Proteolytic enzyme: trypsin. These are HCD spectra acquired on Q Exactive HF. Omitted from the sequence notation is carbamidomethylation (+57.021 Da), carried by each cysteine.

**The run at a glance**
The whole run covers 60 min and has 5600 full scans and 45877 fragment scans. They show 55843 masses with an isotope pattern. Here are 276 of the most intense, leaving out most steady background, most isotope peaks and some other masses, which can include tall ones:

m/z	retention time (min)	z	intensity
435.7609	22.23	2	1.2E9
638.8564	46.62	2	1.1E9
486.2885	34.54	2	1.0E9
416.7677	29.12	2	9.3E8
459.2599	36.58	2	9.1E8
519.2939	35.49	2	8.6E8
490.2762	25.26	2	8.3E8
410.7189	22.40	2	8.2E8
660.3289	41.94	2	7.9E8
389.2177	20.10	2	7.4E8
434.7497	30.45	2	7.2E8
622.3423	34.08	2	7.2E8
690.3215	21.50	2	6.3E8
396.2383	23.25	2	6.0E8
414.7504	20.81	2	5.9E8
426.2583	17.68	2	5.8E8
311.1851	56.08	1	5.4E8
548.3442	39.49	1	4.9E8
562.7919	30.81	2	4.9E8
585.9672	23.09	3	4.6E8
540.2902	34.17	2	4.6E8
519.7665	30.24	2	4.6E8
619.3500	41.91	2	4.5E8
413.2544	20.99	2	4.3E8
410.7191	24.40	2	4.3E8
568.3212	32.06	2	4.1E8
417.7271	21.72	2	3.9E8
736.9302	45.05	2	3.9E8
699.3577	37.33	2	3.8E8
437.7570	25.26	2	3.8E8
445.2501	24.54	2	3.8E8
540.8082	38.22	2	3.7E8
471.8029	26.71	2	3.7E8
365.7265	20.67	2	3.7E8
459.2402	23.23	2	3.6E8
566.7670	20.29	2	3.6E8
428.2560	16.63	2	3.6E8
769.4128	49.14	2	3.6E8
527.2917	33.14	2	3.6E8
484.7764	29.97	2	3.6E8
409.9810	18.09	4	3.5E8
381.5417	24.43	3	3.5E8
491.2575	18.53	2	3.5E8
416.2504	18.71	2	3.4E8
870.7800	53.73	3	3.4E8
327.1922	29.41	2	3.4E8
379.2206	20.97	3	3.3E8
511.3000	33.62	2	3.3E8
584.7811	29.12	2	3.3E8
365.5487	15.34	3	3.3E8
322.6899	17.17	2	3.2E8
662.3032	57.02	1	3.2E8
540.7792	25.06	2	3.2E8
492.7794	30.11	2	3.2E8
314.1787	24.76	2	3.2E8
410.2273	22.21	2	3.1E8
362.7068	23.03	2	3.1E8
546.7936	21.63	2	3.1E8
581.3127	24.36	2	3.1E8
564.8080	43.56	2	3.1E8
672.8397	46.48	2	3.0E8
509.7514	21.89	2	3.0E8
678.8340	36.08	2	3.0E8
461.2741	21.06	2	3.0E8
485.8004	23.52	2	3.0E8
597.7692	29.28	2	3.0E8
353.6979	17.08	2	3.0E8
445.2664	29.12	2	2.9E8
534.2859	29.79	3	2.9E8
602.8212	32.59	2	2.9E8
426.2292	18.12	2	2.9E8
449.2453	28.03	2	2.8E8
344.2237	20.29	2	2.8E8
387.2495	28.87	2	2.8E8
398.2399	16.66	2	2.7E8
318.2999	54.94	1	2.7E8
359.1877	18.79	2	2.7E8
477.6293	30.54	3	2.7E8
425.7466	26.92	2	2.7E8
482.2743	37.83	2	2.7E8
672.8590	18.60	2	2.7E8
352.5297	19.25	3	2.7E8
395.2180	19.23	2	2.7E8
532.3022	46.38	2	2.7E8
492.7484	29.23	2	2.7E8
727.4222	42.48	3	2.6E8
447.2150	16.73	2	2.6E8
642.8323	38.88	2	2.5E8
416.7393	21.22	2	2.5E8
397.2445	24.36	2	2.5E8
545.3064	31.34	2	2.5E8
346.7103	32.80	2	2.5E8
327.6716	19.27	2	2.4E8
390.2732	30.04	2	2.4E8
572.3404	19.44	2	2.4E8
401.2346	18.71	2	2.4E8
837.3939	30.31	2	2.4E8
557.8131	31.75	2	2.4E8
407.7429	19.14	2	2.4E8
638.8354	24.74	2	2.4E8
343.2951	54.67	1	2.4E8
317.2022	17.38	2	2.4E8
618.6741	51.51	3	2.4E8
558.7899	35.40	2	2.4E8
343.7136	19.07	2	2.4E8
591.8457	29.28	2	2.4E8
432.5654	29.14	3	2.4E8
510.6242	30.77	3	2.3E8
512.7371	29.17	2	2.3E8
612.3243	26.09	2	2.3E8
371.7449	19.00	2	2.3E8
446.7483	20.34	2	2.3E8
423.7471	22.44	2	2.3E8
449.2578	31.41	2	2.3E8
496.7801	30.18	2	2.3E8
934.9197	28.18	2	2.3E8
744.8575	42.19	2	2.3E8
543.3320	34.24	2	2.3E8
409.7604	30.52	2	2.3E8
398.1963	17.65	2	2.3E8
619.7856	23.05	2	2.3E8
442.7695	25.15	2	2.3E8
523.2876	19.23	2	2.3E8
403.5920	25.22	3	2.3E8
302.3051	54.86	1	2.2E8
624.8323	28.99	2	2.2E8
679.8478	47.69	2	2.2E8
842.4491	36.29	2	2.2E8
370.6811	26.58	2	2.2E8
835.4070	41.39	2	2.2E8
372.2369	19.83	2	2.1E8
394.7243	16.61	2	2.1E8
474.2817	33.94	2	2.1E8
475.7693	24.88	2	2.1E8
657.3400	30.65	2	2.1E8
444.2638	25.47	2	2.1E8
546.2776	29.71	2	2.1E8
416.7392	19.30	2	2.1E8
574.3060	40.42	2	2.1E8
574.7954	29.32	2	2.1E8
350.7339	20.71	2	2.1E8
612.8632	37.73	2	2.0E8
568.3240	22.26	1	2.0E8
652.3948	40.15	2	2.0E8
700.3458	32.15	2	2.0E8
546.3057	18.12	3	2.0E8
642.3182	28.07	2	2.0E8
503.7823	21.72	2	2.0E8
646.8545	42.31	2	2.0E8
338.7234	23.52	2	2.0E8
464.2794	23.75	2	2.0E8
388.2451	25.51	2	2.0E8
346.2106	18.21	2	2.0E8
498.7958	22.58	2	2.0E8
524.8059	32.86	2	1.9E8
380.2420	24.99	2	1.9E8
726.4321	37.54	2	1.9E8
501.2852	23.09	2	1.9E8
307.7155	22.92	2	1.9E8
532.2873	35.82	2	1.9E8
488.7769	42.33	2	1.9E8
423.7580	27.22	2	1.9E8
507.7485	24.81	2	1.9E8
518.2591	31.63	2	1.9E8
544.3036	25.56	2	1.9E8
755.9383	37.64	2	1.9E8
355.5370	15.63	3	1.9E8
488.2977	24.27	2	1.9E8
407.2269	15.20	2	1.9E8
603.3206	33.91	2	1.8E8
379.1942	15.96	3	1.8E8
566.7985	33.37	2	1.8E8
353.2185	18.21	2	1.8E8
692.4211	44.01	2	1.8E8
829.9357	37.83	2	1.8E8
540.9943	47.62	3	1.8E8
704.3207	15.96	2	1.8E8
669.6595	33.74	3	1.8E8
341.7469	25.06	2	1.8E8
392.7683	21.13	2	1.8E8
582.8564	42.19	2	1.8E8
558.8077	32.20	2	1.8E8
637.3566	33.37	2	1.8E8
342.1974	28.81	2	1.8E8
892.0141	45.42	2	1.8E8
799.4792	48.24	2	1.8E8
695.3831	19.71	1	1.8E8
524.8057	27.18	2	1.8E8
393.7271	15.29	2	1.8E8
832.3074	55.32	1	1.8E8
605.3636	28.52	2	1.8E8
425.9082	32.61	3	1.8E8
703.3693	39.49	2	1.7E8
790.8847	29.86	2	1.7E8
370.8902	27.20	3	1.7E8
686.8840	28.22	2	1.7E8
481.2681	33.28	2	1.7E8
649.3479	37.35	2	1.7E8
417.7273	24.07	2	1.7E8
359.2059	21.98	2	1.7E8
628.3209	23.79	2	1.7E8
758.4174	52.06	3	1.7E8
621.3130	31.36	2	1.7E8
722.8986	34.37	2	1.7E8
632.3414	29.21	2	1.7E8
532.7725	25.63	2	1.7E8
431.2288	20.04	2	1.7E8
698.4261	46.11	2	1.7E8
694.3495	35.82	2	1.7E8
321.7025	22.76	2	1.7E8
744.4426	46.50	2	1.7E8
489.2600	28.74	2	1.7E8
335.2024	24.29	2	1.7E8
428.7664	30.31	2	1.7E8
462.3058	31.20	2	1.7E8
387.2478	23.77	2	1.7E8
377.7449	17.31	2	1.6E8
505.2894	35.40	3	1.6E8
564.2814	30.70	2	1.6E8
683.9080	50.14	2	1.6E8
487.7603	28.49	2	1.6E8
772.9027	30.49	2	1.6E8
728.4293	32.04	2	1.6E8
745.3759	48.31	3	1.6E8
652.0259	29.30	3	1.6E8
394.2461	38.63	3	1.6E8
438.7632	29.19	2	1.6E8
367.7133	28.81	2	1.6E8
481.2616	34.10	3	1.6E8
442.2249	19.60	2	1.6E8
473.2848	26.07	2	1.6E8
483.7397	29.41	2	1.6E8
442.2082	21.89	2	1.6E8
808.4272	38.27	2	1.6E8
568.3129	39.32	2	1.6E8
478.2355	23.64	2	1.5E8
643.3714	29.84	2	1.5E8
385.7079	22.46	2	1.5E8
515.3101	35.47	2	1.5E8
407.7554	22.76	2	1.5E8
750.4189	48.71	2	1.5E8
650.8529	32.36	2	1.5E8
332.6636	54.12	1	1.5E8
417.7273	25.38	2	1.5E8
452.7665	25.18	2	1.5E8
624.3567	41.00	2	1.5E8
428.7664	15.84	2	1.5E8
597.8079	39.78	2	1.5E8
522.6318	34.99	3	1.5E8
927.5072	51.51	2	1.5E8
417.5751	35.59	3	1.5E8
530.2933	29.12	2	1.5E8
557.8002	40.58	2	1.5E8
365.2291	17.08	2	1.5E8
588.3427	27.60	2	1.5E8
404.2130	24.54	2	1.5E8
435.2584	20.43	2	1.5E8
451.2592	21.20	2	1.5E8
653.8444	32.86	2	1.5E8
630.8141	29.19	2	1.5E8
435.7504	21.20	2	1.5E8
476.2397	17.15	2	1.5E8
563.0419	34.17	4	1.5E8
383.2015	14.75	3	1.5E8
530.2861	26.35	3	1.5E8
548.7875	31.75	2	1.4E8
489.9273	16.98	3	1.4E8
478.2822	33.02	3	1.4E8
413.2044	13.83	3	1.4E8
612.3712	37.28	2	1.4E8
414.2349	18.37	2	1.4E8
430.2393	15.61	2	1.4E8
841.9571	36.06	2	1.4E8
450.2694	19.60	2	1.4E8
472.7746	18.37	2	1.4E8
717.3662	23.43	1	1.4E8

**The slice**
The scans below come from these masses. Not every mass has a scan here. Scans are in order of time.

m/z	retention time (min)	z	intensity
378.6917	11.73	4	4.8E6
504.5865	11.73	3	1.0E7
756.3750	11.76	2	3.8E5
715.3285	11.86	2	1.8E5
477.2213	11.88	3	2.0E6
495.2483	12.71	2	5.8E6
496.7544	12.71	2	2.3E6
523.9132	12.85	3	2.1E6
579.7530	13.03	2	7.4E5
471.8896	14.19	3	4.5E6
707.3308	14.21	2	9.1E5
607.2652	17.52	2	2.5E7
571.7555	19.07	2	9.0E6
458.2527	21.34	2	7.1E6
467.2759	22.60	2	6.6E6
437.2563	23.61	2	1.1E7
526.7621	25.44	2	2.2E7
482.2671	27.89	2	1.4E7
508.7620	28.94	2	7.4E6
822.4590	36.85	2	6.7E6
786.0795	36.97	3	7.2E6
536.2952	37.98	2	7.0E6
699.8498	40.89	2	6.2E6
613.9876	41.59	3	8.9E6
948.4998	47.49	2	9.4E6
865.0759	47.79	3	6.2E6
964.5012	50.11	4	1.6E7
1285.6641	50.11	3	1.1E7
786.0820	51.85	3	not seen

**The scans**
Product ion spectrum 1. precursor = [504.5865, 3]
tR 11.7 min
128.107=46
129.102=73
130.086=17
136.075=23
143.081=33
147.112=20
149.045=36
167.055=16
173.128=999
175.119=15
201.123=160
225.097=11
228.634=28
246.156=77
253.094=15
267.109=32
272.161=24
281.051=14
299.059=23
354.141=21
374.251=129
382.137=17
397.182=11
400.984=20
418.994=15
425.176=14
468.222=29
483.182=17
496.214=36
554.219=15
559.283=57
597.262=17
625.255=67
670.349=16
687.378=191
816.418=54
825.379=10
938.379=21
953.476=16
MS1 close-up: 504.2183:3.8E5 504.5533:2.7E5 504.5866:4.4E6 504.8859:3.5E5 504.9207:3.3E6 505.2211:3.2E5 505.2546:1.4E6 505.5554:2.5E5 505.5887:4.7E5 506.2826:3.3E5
Likeliest peptide: SIAATDHEPTDARK - firm, 99%
Assignments:
- 173.13: a2
- 687.38: y6
- 201.12: b2
- 374.25: y3
- 129.10: y1-H2O
- 816.42: y7
- 143.08: internal-AA
- 267.11: internal-HE
- 272.16: b3
- 354.14: internal-TDH
- 147.11: y1
- 382.14: internal-DHE
- 483.18: internal-TDHE
- 130.09: y1-NH3
- 953.48: y8
- 670.35: y6-NH3
- 253.09: internal-DH
- 425.18: internal-ATDH
- 225.10: internal-DH-CO
- 825.38: b8

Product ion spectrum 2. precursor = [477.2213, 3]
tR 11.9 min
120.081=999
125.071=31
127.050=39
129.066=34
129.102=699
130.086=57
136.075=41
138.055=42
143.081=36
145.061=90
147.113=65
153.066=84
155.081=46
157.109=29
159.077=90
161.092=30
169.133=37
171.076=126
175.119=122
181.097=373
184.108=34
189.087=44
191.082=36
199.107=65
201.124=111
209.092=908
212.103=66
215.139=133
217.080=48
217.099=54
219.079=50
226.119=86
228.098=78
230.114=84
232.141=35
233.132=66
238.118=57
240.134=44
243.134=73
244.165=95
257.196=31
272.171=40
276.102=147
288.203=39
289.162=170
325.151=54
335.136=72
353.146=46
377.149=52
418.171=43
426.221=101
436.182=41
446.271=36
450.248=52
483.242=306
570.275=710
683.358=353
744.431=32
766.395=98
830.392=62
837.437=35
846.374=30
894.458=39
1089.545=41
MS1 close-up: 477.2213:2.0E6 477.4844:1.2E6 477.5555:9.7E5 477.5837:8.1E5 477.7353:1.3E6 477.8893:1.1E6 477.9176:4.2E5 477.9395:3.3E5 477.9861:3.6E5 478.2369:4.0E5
Likeliest peptide: EPGSTGAM[Oxidation]ISGHGGR - firm, 99%
Assignments:
- 209.09: b2-H2O
- 570.28: y6
- 683.36: y7
- 483.24: y5
- 289.16: y3
- 276.10: internal-GAM[Oxidation]
- 175.12: y1
- 426.22: y4
- 766.40: y8-CH4SO
- 230.11: internal-TGA
- 212.10: internal-TGA-H2O
- 199.11: a2
- 830.39: y8
- 377.15: internal-TGAM[Oxidation]
- 353.15: b4-H2O
- 894.46: y10-CH4SO
- 232.14: y2
- 837.44: y9-CH4SO
- 157.11: y1-H2O

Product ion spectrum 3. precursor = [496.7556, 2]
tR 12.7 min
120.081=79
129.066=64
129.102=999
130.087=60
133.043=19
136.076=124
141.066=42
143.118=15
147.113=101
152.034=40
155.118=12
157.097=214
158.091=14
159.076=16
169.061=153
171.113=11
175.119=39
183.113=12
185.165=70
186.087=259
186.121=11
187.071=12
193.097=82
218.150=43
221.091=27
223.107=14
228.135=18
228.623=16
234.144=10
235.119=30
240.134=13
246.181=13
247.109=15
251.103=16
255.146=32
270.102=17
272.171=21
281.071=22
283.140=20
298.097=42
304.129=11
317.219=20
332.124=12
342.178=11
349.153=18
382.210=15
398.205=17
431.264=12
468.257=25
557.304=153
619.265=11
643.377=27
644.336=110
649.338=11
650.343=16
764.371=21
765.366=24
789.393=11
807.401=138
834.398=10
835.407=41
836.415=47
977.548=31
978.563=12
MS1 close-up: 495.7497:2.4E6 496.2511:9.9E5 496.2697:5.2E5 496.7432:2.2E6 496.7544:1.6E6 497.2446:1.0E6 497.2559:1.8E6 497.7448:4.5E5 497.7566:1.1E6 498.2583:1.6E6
Likeliest peptide: GVADDTNVAK as its M+3 isotope - firm, 99%
Assignments:
- 129.10: a2
- 157.10: b2
- 147.11: y1
- 130.09: y1-NH3
- 218.15: y2
- 317.22: y3
- 228.14: b3
- 159.08: internal-AD-CO
- 143.12: internal-VA-CO
- 187.07: internal-AD
- 431.26: y4
- 171.11: internal-VA

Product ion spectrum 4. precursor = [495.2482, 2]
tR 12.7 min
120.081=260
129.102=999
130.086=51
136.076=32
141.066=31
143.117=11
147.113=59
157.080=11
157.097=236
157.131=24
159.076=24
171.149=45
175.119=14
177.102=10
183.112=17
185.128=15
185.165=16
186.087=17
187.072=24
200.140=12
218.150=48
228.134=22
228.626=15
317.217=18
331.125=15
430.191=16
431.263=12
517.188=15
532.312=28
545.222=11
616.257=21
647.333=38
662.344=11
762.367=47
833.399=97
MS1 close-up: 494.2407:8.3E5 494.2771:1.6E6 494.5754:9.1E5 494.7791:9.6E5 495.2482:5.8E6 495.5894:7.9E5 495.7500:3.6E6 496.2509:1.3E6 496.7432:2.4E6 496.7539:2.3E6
Likeliest peptide: GVADDTNVAK - firm, 99%
Assignments:
- 129.10: a2
- 157.10: b2
- 833.40: y8
- 147.11: y1
- 130.09: y1-NH3
- 218.15: y2
- 762.37: y7
- 647.33: y6
- 532.31: y5
- 159.08: internal-AD-CO
- 187.07: internal-AD
- 228.13: b3
- 317.22: y3
- 430.19: internal-DTNV
- 331.13: internal-DTN
- 200.14: a3
- 431.26: y4

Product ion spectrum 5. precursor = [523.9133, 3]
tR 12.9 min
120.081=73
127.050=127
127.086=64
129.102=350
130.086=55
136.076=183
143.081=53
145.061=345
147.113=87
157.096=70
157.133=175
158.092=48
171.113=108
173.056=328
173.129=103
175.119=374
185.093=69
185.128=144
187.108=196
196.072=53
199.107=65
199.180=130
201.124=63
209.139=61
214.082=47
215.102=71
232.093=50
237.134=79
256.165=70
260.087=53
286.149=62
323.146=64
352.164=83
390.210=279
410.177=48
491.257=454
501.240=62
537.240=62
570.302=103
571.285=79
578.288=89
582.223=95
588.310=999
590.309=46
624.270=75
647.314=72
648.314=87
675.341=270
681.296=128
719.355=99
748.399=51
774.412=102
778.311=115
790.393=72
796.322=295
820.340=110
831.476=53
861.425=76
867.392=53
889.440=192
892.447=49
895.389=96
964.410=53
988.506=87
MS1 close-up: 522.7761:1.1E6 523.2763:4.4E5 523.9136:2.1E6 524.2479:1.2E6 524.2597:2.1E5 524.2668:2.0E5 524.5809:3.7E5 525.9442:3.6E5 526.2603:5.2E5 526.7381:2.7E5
Likeliest peptide: DGSGQHVDVSPTSQR - firm, 99%
Assignments:
- 588.31: y5
- 491.26: y4
- 175.12: y1
- 145.06: a2
- 173.06: b2
- 796.32: b8
- 390.21: y3
- 675.34: y6
- 187.11: internal-VS
- 889.44: y8
- 681.30: b7
- 778.31: b8-H2O
- 171.11: internal-PT-CO
- 570.30: y5-H2O
- 774.41: y7
- 895.39: b9
- 582.22: b6
- 988.51: y9
- 352.16: internal-HVD
- 571.29: y5-NH3
- 237.13: internal-HV
- 647.31: y12-NH3(2+)
- 215.10: internal-VD
- 157.10: internal-SP-CO
- 185.09: internal-SP
- 199.11: internal-PT
- 323.15: internal-GQH
- 286.15: y2-NH3
- 209.14: internal-HV-CO
- 867.39: a9
- 260.09: b3
- 964.41: b10-H2O
- 232.09: a3
- 410.18: internal-SGQH
- 158.09: y1-NH3

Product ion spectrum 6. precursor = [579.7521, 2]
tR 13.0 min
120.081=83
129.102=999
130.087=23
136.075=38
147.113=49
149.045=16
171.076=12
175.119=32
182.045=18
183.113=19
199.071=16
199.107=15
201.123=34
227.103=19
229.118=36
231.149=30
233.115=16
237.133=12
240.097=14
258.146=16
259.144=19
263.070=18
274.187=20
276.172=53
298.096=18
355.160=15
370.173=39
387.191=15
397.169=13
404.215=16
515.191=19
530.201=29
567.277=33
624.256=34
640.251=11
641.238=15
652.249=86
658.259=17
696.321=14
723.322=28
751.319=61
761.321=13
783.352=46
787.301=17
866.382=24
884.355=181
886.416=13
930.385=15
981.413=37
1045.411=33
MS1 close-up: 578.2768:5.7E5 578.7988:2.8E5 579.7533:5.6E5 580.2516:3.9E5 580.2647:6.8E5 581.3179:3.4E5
Likeliest peptide: IDM[Oxidation]SEYQEK - good, 90%
Assignments:
- 129.10: y1-H2O
- 147.11: y1
- 783.35: y6
- 136.08: imm Y
- 981.41: y8-CH4SO
- 229.12: b2
- 201.12: a2
- 1045.41: y8
- 567.28: y4
- 866.38: y7-CH4SO
- 130.09: y1-NH3
- 258.15: y2-H2O
- 404.22: y3
- 387.19: y3-NH3
- 930.39: y7
- 696.32: y5

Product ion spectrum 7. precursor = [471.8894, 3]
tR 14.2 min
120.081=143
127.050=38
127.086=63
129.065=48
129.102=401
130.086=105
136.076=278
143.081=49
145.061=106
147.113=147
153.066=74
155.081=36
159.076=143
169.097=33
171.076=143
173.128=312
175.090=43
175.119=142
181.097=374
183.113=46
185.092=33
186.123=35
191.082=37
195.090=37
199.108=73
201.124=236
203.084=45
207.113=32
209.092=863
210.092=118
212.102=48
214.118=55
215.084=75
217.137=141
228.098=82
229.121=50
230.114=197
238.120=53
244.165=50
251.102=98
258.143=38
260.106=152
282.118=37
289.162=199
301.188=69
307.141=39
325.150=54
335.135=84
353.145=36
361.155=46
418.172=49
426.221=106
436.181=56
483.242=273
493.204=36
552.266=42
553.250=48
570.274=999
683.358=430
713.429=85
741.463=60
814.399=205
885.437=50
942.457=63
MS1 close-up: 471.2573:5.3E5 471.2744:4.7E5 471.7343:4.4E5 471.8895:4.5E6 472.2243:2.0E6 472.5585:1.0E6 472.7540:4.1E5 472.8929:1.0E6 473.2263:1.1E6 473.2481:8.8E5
Against scan 2, this peptide measures about 16.00 Da lighter. Recurring here: scan 2's y1, y3, y4, y5, y6 and y7. Moved by the same mass: that scan's y8 to 814.40.
Likeliest peptide: EPGSTGAMISGHGGR - firm, 99%
Assignments:
- 570.27: y6
- 209.09: b2-H2O
- 683.36: y7
- 173.13: internal-IS-CO
- 483.24: y5
- 201.12: internal-IS
- 814.40: y8
- 289.16: y3
- 230.11: internal-TGA
- 260.11: internal-GAM
- 159.08: internal-TG
- 175.12: y1
- 145.06: internal-GS
- 426.22: y4
- 199.11: a2
- 942.46: y10
- 127.09: internal-PG-CO
- 885.44: y9
- 212.10: internal-TGA-H2O
- 553.25: y6-NH3
- 129.07: internal-GA
- 183.11: internal-IS-H2O
- 361.16: internal-TGAM
- 203.08: internal-AM
- 175.09: internal-AM-CO
- 552.27: y6-H2O
- 258.14: internal-ISG
- 127.05: internal-GS-H2O
- 282.12: internal-SGH
- 195.09: internal-GH
- 155.08: internal-PG
- 353.15: b4-H2O

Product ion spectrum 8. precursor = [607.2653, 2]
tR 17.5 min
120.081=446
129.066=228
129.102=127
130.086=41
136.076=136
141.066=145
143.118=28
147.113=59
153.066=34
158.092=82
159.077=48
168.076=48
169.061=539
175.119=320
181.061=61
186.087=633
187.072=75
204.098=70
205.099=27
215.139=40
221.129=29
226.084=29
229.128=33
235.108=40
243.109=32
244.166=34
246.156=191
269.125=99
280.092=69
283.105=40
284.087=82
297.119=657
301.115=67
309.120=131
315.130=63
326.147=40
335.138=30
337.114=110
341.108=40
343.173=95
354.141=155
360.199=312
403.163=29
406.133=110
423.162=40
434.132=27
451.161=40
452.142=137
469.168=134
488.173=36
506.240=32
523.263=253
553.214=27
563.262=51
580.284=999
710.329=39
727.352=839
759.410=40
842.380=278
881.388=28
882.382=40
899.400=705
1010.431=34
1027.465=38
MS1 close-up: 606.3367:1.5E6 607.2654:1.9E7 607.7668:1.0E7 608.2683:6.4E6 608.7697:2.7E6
Likeliest peptide: EGQGDFGYNAR - firm, 99%
Assignments:
- 580.28: y5
- 727.35: y6
- 899.40: y8
- 297.12: b3-H2O
- 186.09: internal-GQ
- 169.06: b2-H2O
- 120.08: imm F
- 175.12: y1
- 360.20: y3
- 842.38: y7
- 523.26: y4
- 246.16: y2
- 354.14: b4-H2O
- 136.08: imm Y
- 469.17: b5-H2O
- 343.17: y3-NH3
- 158.09: y1-NH3
- 187.07: b2
- 301.12: internal-QGD
- 315.13: b3
- 563.26: y5-NH3
- 159.08: a2
- 882.38: y8-NH3
- 710.33: y6-NH3
- 1027.47: y9
- 1010.43: y9-NH3
- 229.13: y2-NH3
- 506.24: y4-NH3
- 243.11: internal-GQG
- 335.14: internal-GYN
- 881.39: y8-H2O
- 205.10: internal-FG

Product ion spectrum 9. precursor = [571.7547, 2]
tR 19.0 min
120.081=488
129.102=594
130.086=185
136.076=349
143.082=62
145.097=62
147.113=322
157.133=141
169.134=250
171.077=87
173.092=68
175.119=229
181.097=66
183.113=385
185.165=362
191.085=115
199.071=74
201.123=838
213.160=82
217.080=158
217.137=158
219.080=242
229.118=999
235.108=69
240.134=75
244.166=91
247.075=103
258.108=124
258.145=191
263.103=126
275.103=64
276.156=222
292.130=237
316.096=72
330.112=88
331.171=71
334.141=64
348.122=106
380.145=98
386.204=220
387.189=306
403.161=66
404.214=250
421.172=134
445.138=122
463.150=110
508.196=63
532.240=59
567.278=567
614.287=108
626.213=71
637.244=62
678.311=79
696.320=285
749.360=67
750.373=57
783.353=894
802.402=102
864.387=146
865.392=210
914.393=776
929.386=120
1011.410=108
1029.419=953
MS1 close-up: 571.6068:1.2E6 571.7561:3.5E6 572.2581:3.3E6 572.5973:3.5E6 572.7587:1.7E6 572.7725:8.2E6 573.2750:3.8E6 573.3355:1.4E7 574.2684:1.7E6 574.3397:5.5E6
Relative to scan 6, the neutral mass is about 15.99 Da lighter. Shared peaks include scan 6's b2, y1, y3, y4, y5 and y6. Shifted by that mass: that scan's y7 to 914.39, y8 to 1029.42.
Likeliest peptide: IDMSEYQEK - firm, 99%
Assignments:
- 229.12: b2
- 1029.42: y8
- 783.35: y6
- 201.12: a2
- 914.39: y7
- 129.10: y1-H2O
- 567.28: y4
- 136.08: imm Y
- 147.11: y1
- 387.19: y3-NH3
- 696.32: y5
- 404.21: y3
- 219.08: internal-MS
- 292.13: internal-YQ
- 276.16: y2
- 386.20: y3-H2O
- 258.15: y2-H2O
- 130.09: y1-NH3
- 217.08: internal-SE
- 421.17: internal-EYQ
- 258.11: internal-QE
- 191.09: internal-MS-CO
- 463.15: internal-DMSE
- 1011.41: y8-H2O
- 348.12: internal-MSE
- 247.08: internal-DM
- 380.15: internal-SEY
- 330.11: internal-MSE-H2O
- 678.31: y5-H2O
- 199.07: internal-SE-H2O
- 403.16: internal-EYQ-H2O

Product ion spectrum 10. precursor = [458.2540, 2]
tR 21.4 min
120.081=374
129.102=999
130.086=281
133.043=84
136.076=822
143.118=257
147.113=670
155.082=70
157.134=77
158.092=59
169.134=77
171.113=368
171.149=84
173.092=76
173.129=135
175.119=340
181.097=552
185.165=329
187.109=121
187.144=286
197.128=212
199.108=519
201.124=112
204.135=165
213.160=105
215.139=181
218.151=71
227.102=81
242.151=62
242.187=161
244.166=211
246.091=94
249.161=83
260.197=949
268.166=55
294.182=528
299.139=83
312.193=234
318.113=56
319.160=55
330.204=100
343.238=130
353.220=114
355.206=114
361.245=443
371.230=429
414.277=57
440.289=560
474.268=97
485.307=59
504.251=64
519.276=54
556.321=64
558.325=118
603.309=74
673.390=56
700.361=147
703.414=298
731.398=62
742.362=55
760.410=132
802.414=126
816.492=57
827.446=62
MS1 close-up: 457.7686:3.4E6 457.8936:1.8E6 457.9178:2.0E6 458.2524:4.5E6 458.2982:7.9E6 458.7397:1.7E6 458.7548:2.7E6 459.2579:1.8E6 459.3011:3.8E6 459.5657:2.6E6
Likeliest peptide: LGMEIQPK - fair, 75%; alternatively anything else - speculative, 25%
Assignments:
- 129.10: y1-H2O
- 147.11: y1
- 171.11: b2
- 130.09: y1-NH3
- 143.12: a2
- 244.17: y2
- 802.41: y7
- 485.31: y4

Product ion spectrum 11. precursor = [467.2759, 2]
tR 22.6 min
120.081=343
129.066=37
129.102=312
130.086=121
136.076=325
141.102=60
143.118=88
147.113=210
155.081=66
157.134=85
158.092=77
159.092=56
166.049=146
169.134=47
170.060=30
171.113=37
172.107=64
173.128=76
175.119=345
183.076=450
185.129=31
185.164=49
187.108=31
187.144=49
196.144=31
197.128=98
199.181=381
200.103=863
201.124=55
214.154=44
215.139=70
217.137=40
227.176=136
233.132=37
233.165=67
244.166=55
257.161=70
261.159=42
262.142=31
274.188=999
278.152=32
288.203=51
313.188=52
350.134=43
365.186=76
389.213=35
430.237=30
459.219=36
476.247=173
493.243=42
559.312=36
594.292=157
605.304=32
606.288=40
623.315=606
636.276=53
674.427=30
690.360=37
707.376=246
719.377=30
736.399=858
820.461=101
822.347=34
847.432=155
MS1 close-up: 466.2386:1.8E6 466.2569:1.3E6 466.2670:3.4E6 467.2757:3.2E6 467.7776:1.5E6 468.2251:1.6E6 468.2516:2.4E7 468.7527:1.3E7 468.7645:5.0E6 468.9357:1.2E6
Likeliest peptide: ILITQSMK - firm, 99%
Assignments:
- 199.18: a2
- 129.10: y1-H2O
- 707.38: y6
- 147.11: y1
- 594.29: y5
- 227.18: b2
- 130.09: y1-NH3
- 820.46: y7
- 365.19: y3
- 493.24: y4
- 278.15: y2

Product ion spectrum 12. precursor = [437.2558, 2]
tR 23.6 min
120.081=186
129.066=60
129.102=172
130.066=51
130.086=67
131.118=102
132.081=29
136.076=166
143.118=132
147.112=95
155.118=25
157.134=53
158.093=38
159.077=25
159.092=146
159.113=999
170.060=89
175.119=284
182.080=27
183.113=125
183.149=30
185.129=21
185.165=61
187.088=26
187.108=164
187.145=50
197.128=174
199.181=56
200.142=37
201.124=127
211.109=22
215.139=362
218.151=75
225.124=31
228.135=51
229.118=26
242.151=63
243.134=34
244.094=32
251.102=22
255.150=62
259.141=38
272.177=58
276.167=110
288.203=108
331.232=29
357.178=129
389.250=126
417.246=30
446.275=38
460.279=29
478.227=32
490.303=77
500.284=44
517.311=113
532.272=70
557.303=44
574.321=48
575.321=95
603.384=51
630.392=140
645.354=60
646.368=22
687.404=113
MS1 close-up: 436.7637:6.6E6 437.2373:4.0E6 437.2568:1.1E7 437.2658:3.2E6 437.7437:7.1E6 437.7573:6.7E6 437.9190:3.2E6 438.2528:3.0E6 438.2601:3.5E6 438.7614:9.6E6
Likeliest peptide: SVLNEIAK - firm, 99%
Assignments:
- 159.11: a2
- 129.10: y1-H2O
- 187.11: b2
- 357.18: internal-LNE
- 201.12: y2-NH3
- 687.40: y6
- 147.11: y1
- 218.15: y2
- 130.09: y1-NH3
- 574.32: y5
- 557.30: y5-NH3
- 200.14: y2-H2O
- 460.28: y4
- 331.23: y3

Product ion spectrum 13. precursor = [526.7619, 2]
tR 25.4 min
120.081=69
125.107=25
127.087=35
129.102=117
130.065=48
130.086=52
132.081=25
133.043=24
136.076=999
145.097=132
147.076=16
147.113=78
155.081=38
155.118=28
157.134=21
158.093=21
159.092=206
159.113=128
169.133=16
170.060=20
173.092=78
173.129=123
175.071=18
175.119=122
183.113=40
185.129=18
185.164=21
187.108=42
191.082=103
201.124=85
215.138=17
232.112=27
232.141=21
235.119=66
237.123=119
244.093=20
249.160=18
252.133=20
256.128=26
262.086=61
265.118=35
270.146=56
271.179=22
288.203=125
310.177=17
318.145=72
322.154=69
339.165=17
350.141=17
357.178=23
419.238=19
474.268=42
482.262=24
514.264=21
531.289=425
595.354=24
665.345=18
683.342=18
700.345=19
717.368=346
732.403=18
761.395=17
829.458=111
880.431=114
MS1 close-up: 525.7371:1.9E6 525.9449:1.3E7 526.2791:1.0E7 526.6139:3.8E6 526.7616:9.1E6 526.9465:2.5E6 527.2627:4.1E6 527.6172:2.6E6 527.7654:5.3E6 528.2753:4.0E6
Likeliest peptide: ATYWGGEIR - firm, 99%
Assignments:
- 136.08: imm Y
- 531.29: y5
- 717.37: y6
- 159.09: imm W
- 145.10: a2
- 288.20: y2
- 175.12: y1
- 237.12: internal-TY-CO
- 880.43: y7
- 173.09: b2
- 318.15: b3-H2O
- 474.27: y4
- 155.08: b2-H2O
- 265.12: internal-TY
- 357.18: internal-GGEI
- 271.18: y2-NH3
- 158.09: y1-NH3
- 514.26: y5-NH3
- 244.09: internal-GGE
- 700.35: y6-NH3

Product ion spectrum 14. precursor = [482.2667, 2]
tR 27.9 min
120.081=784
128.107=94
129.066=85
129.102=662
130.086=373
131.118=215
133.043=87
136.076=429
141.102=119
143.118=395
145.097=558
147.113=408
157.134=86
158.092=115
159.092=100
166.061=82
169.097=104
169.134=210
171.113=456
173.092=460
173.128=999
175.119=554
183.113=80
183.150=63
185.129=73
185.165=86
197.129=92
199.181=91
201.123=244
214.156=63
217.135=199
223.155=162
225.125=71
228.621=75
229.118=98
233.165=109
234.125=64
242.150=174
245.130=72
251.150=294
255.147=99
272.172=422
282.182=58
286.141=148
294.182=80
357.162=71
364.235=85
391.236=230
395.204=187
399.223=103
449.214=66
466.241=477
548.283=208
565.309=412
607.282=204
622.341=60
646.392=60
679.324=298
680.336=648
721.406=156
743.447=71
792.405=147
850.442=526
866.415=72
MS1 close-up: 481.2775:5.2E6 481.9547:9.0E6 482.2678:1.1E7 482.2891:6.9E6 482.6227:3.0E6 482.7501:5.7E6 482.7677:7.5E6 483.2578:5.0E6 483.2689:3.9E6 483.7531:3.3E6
Likeliest peptide: unknown

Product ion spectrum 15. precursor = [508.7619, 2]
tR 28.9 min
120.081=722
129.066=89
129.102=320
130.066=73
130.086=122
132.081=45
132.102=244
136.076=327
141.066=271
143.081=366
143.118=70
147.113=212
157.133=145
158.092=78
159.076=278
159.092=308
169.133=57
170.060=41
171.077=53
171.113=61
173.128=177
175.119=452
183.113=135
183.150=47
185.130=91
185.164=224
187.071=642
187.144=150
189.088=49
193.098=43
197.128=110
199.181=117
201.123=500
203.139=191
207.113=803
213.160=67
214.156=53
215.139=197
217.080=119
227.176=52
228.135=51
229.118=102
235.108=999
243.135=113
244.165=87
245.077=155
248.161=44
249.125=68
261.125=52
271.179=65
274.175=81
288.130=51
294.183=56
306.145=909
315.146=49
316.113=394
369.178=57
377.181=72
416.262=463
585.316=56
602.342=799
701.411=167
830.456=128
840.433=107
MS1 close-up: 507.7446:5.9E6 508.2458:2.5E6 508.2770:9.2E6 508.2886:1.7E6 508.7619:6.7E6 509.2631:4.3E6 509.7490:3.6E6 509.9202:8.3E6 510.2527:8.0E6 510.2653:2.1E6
Likeliest peptide: ADEVWGALR - firm, 99%
Assignments:
- 602.34: y5
- 187.07: b2
- 416.26: y4
- 175.12: y1
- 316.11: b3
- 159.09: imm W
- 159.08: a2
- 701.41: y6
- 830.46: y7
- 158.09: y1-NH3
- 271.18: y2-NH3
- 585.32: y5-NH3
- 315.15: internal-WGA

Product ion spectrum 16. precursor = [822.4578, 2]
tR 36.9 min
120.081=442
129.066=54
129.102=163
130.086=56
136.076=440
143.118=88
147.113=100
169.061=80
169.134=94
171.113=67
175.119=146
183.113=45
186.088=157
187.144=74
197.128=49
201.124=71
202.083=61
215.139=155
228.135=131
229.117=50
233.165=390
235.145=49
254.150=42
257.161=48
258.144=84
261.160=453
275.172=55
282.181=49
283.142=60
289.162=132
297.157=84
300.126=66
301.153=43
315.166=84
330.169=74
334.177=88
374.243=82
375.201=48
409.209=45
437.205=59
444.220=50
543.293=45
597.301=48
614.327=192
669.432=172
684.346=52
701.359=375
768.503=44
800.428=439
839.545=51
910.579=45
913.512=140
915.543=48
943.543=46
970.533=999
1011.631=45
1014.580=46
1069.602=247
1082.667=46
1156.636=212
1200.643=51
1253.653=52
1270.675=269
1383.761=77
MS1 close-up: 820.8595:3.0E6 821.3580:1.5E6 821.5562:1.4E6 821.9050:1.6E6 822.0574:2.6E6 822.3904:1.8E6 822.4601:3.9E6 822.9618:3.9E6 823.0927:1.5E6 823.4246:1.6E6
Likeliest peptide: LFINSVGIVSPVENR - firm, 99%
Assignments:
- 970.53: y9
- 261.16: b2
- 120.08: imm F
- 800.43: y7
- 233.17: a2
- 701.36: y6
- 1270.68: y12
- 1069.60: y10
- 1156.64: y11
- 614.33: y5
- 175.12: y1
- 913.51: y8
- 289.16: y2
- 228.14: internal-IN
- 169.13: internal-PV-CO
- 143.12: internal-GI-CO
- 297.16: internal-INS-H2O
- 315.17: internal-INS
- 374.24: b3
- 1383.76: y13
- 201.12: internal-VE-CO
- 171.11: internal-GI
- 202.08: internal-NS
- 283.14: internal-NSV-H2O
- 1253.65: y12-NH3
- 229.12: internal-VE
- 197.13: internal-PV
- 375.20: internal-FIN
- 597.30: y5-NH3
- 301.15: internal-NSV

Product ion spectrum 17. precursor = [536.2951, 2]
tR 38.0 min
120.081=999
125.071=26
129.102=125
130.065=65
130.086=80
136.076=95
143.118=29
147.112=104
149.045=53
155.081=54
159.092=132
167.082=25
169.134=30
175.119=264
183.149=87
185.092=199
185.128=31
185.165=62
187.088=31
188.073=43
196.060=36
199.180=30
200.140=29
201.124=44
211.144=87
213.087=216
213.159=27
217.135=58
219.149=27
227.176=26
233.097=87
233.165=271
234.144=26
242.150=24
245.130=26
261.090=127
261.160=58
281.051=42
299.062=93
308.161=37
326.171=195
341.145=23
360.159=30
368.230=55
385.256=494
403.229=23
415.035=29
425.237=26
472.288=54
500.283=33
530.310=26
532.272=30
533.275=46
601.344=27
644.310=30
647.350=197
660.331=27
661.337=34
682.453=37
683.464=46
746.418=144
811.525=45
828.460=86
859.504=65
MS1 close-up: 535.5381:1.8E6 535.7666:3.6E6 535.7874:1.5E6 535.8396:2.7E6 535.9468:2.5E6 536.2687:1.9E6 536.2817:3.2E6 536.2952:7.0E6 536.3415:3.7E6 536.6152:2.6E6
Likeliest peptide: DPLVFDPLR - firm, 99%
Assignments:
- 120.08: imm F
- 385.26: y3
- 175.12: y1
- 213.09: b2
- 185.09: a2
- 647.35: y5
- 326.17: b3
- 746.42: y6
- 211.14: internal-PL
- 183.15: internal-PL-CO
- 859.50: y7
- 185.17: internal-LV-CO
- 368.23: y3-NH3
- 308.16: b3-H2O
- 500.28: y4
- 213.16: internal-LV
- 425.24: b4

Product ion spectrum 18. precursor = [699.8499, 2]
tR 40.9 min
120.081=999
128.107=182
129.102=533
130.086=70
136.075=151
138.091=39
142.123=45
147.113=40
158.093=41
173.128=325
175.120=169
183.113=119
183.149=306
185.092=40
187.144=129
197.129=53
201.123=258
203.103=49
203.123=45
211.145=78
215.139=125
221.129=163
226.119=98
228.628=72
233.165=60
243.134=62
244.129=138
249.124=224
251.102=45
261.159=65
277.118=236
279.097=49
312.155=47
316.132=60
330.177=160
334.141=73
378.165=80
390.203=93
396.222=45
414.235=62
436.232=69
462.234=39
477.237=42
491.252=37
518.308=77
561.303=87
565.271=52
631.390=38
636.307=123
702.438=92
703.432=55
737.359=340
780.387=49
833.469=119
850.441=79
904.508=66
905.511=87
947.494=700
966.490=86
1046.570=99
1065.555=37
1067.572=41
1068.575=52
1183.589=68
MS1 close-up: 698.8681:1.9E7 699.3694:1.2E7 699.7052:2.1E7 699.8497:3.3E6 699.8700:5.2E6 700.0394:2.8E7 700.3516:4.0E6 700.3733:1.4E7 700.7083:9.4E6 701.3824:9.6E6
Likeliest peptide: TTMVSVLEESFR - good, 90%
Assignments:
- 120.08: imm F
- 175.12: y1
- 966.49: y8
- 334.14: b3
- 316.13: b3-H2O
- 780.39: y6
- 203.10: b2
- 158.09: y1-NH3
- 185.09: b2-H2O
- 1065.56: y9
Apparently also in the isolation window: ITDYAMALPFVR, charge 2, m/z 698.87; its peaks: b2 215.14, y4 518.31, y5 631.39, y7 833.47, y8 904.51, y9 1067.57

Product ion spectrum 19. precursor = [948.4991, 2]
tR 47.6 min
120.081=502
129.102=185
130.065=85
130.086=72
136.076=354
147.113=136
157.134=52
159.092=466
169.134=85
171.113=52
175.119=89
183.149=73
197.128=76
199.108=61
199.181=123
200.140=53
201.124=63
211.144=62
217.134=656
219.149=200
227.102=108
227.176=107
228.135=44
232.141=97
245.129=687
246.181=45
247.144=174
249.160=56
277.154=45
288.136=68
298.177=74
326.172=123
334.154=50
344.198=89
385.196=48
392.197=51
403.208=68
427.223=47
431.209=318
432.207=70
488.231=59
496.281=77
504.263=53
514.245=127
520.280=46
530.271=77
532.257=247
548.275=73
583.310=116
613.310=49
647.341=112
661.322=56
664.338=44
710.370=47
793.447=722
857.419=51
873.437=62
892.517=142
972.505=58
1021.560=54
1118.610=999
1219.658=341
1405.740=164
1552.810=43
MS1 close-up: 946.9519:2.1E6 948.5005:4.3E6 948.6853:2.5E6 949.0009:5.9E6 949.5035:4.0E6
Likeliest peptide: VFPFWTPEVPLSSYVK - firm, 99%
Assignments:
- 1118.61: y10
- 793.45: y7
- 245.13: internal-FP
- 217.13: internal-FP-CO
- 120.08: imm F
- 159.09: imm W
- 136.08: imm Y
- 1219.66: y11
- 431.21: internal-PFW
- 532.26: internal-PFWT
- 219.15: a2
- 129.10: y1-H2O
- 247.14: b2
- 1405.74: y12
- 892.52: y8
- 147.11: y1
- 326.17: internal-PEV
- 583.31: y5
- 647.34: internal-PLSSYV
- 227.10: internal-PE
- 344.20: b3
- 169.13: internal-VP-CO
- 496.28: y4
- 197.13: internal-VP
- 298.18: internal-PLS
- 548.28: internal-PLSSY
- 183.15: internal-PL-CO
- 130.09: y1-NH3
- 288.14: internal-WT
- 201.12: internal-LS
- 211.14: internal-PL
- 199.11: internal-TP
- 1021.56: y9
- 171.11: internal-TP-CO
- 392.20: internal-FPF
- 334.15: internal-FW
- 427.22: internal-TPEV
- 246.18: y2
- 1552.81: y13

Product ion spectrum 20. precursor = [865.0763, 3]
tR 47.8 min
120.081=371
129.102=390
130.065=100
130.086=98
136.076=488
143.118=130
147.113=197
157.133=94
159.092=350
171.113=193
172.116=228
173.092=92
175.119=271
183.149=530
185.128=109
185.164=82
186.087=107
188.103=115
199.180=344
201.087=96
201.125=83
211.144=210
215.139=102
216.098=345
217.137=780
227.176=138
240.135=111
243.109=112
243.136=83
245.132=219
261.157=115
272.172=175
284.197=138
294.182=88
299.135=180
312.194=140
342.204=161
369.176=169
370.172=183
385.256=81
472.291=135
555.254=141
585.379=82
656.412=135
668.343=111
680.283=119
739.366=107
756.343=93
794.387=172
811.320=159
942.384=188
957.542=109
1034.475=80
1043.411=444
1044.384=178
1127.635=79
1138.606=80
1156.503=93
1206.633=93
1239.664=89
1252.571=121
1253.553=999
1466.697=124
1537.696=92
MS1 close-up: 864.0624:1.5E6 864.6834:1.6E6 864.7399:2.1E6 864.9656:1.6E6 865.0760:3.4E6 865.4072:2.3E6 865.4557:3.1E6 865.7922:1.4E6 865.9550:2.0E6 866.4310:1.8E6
Likeliest peptide: NTTAPAAEWIAGGVPITMMMNMER as its M+1 isotope - good, 90%
Assignments:
- 1253.55: y10
- 1043.41: y8
- 159.09: imm W
- 216.10: b2
- 175.12: y1
- 370.17: b4-H2O
- 299.14: b3-H2O
- 369.18: internal-PAAE
- 811.32: y6
- 555.25: internal-PAAEW
- 312.19: internal-PIT
- 680.28: y5
- 188.10: a2
- 668.34: internal-PAAEWI
- 240.14: internal-APA
- 186.09: internal-AGG
- 1156.50: y9
- 756.34: b8
- 1537.70: y14
- 294.18: internal-PIT-H2O

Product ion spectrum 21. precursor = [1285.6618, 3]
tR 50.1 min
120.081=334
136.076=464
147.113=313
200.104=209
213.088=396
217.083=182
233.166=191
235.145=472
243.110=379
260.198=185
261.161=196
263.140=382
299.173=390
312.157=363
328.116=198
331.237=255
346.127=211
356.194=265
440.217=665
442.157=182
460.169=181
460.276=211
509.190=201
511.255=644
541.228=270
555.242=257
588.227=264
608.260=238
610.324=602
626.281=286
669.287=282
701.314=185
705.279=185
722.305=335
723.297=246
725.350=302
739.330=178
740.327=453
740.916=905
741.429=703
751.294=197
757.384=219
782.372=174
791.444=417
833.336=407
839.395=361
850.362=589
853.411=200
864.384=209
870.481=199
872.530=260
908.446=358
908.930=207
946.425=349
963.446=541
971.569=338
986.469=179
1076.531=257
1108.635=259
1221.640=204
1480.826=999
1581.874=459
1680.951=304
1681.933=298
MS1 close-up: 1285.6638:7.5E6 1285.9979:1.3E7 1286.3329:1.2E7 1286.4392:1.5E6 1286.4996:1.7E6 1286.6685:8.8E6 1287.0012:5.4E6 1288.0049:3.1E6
Likeliest peptide: VYTDENQLINDPDVQAVFIVTPGFAHVDALLEAIK - good, 90%
Assignments:
- 1480.83: y14
- 740.92: y14(2+)
- 440.22: internal-INDP
- 511.26: internal-PDVQA
- 610.32: internal-PDVQAV
- 850.36: b7
- 963.45: b8
- 235.15: a2
- 136.08: imm Y
- 1581.87: y15
- 791.44: y15(2+)
- 833.34: b7-NH3
- 213.09: internal-DP
- 299.17: internal-VQA
- 263.14: b2
- 243.11: internal-NQ
- 312.16: internal-PDV
- 946.43: b8-NH3
- 722.31: b6
- 120.08: imm F
- 147.11: y1
- 1680.95: y16
- 356.19: internal-NQL
- 1108.64: y10
- 1076.53: b9
- 331.24: y3
- 608.26: b5
- 460.28: y4
- 346.13: internal-TDE
- 200.10: internal-QA
- 509.19: internal-YTDE
- 328.12: internal-DPD
- 261.16: internal-FI
- 233.17: internal-FI-CO
- 705.28: b6-NH3
- 260.20: y2
- 217.08: internal-TD
- 442.16: internal-NDPD
- 460.17: internal-TDEN

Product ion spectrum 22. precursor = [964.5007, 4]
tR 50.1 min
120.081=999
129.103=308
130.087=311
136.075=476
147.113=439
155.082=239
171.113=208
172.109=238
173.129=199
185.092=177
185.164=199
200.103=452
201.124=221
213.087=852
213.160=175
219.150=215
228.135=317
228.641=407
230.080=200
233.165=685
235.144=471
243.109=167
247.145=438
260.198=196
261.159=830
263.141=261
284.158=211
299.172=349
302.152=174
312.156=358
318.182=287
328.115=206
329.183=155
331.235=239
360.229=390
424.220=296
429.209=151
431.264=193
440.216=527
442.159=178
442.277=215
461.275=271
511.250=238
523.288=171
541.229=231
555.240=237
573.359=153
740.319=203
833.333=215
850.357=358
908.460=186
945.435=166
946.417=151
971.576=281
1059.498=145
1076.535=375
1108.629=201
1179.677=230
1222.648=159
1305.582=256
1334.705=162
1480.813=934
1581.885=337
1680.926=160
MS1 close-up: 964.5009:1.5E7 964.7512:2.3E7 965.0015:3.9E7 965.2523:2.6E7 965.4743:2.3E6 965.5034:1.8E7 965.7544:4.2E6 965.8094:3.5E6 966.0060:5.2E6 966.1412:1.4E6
The same neutral mass as scan 21, at another charge and at about the same time. Shared peaks include scan 21's b9, y1, y2, y3, y10, y14, y15 and y16.
Likeliest peptide: VYTDENQLINDPDVQAVFIVTPGFAHVDALLEAIK - good, 90%
Assignments:
- 120.08: imm F
- 1480.81: y14
- 440.22: internal-INDP
- 136.08: imm Y
- 235.14: a2
- 147.11: y1
- 360.23: internal-VFI
- 1076.54: b9
- 312.16: internal-PDV
- 850.36: b7
- 299.17: internal-VQA
- 1581.89: y15
- 130.09: y1-NH3
- 129.10: y1-H2O
- 318.18: internal-AVF
- 971.58: y9
- 461.28: internal-FIVT
- 263.14: b2
- 1305.58: b11
- 331.24: y3
- 511.25: internal-PDVQA
- 1179.68: y11
- 833.33: b7-NH3
- 328.12: internal-DPD
- 1108.63: y10
- 260.20: y2
- 431.26: internal-AVFI
- 442.16: internal-NDPD
- 302.15: internal-PGF
- 945.44: b8-H2O
- 1680.93: y16
- 573.36: y5
- 946.42: b8-NH3
- 1059.50: b9-NH3

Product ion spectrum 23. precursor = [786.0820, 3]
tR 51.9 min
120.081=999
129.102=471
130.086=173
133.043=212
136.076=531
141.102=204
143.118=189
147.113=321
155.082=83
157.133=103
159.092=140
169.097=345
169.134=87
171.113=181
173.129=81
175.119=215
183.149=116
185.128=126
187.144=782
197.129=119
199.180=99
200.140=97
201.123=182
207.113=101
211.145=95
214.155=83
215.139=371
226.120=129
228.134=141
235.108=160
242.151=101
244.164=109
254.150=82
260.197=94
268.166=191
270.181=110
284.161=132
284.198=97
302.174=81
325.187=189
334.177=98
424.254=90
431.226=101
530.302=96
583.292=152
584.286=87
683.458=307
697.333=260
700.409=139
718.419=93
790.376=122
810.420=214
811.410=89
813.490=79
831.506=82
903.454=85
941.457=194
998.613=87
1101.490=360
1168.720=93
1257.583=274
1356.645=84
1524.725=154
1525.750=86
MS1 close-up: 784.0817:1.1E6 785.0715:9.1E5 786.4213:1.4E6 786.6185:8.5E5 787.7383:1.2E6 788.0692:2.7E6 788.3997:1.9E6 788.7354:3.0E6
Likeliest peptide: no reliable match

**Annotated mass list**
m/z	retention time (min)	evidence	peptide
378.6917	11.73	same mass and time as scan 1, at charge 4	SIAATDHEPTDARK
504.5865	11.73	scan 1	SIAATDHEPTDARK
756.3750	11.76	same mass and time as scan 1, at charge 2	SIAATDHEPTDARK
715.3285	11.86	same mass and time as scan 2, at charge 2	EPGSTGAM[Oxidation]ISGHGGR
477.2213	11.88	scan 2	EPGSTGAM[Oxidation]ISGHGGR
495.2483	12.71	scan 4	GVADDTNVAK
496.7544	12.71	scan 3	GVADDTNVAK as its M+3 isotope
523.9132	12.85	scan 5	DGSGQHVDVSPTSQR
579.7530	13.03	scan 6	IDM[Oxidation]SEYQEK
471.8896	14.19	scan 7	EPGSTGAMISGHGGR
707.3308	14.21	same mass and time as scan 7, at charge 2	EPGSTGAMISGHGGR
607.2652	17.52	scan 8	EGQGDFGYNAR
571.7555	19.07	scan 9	IDMSEYQEK
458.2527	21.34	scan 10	LGMEIQPK (uncertain)
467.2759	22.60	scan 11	ILITQSMK
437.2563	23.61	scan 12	SVLNEIAK
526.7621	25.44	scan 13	ATYWGGEIR
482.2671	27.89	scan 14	unknown
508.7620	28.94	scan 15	ADEVWGALR
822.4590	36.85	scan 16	LFINSVGIVSPVENR
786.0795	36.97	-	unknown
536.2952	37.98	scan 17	DPLVFDPLR
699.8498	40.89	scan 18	TTMVSVLEESFR
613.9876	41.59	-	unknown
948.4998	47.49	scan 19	VFPFWTPEVPLSSYVK
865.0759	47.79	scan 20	NTTAPAAEWIAGGVPITMMMNMER as its M+1 isotope
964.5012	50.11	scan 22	VYTDENQLINDPDVQAVFIVTPGFAHVDALLEAIK
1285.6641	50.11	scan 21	VYTDENQLINDPDVQAVFIVTPGFAHVDALLEAIK
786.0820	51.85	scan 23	unknown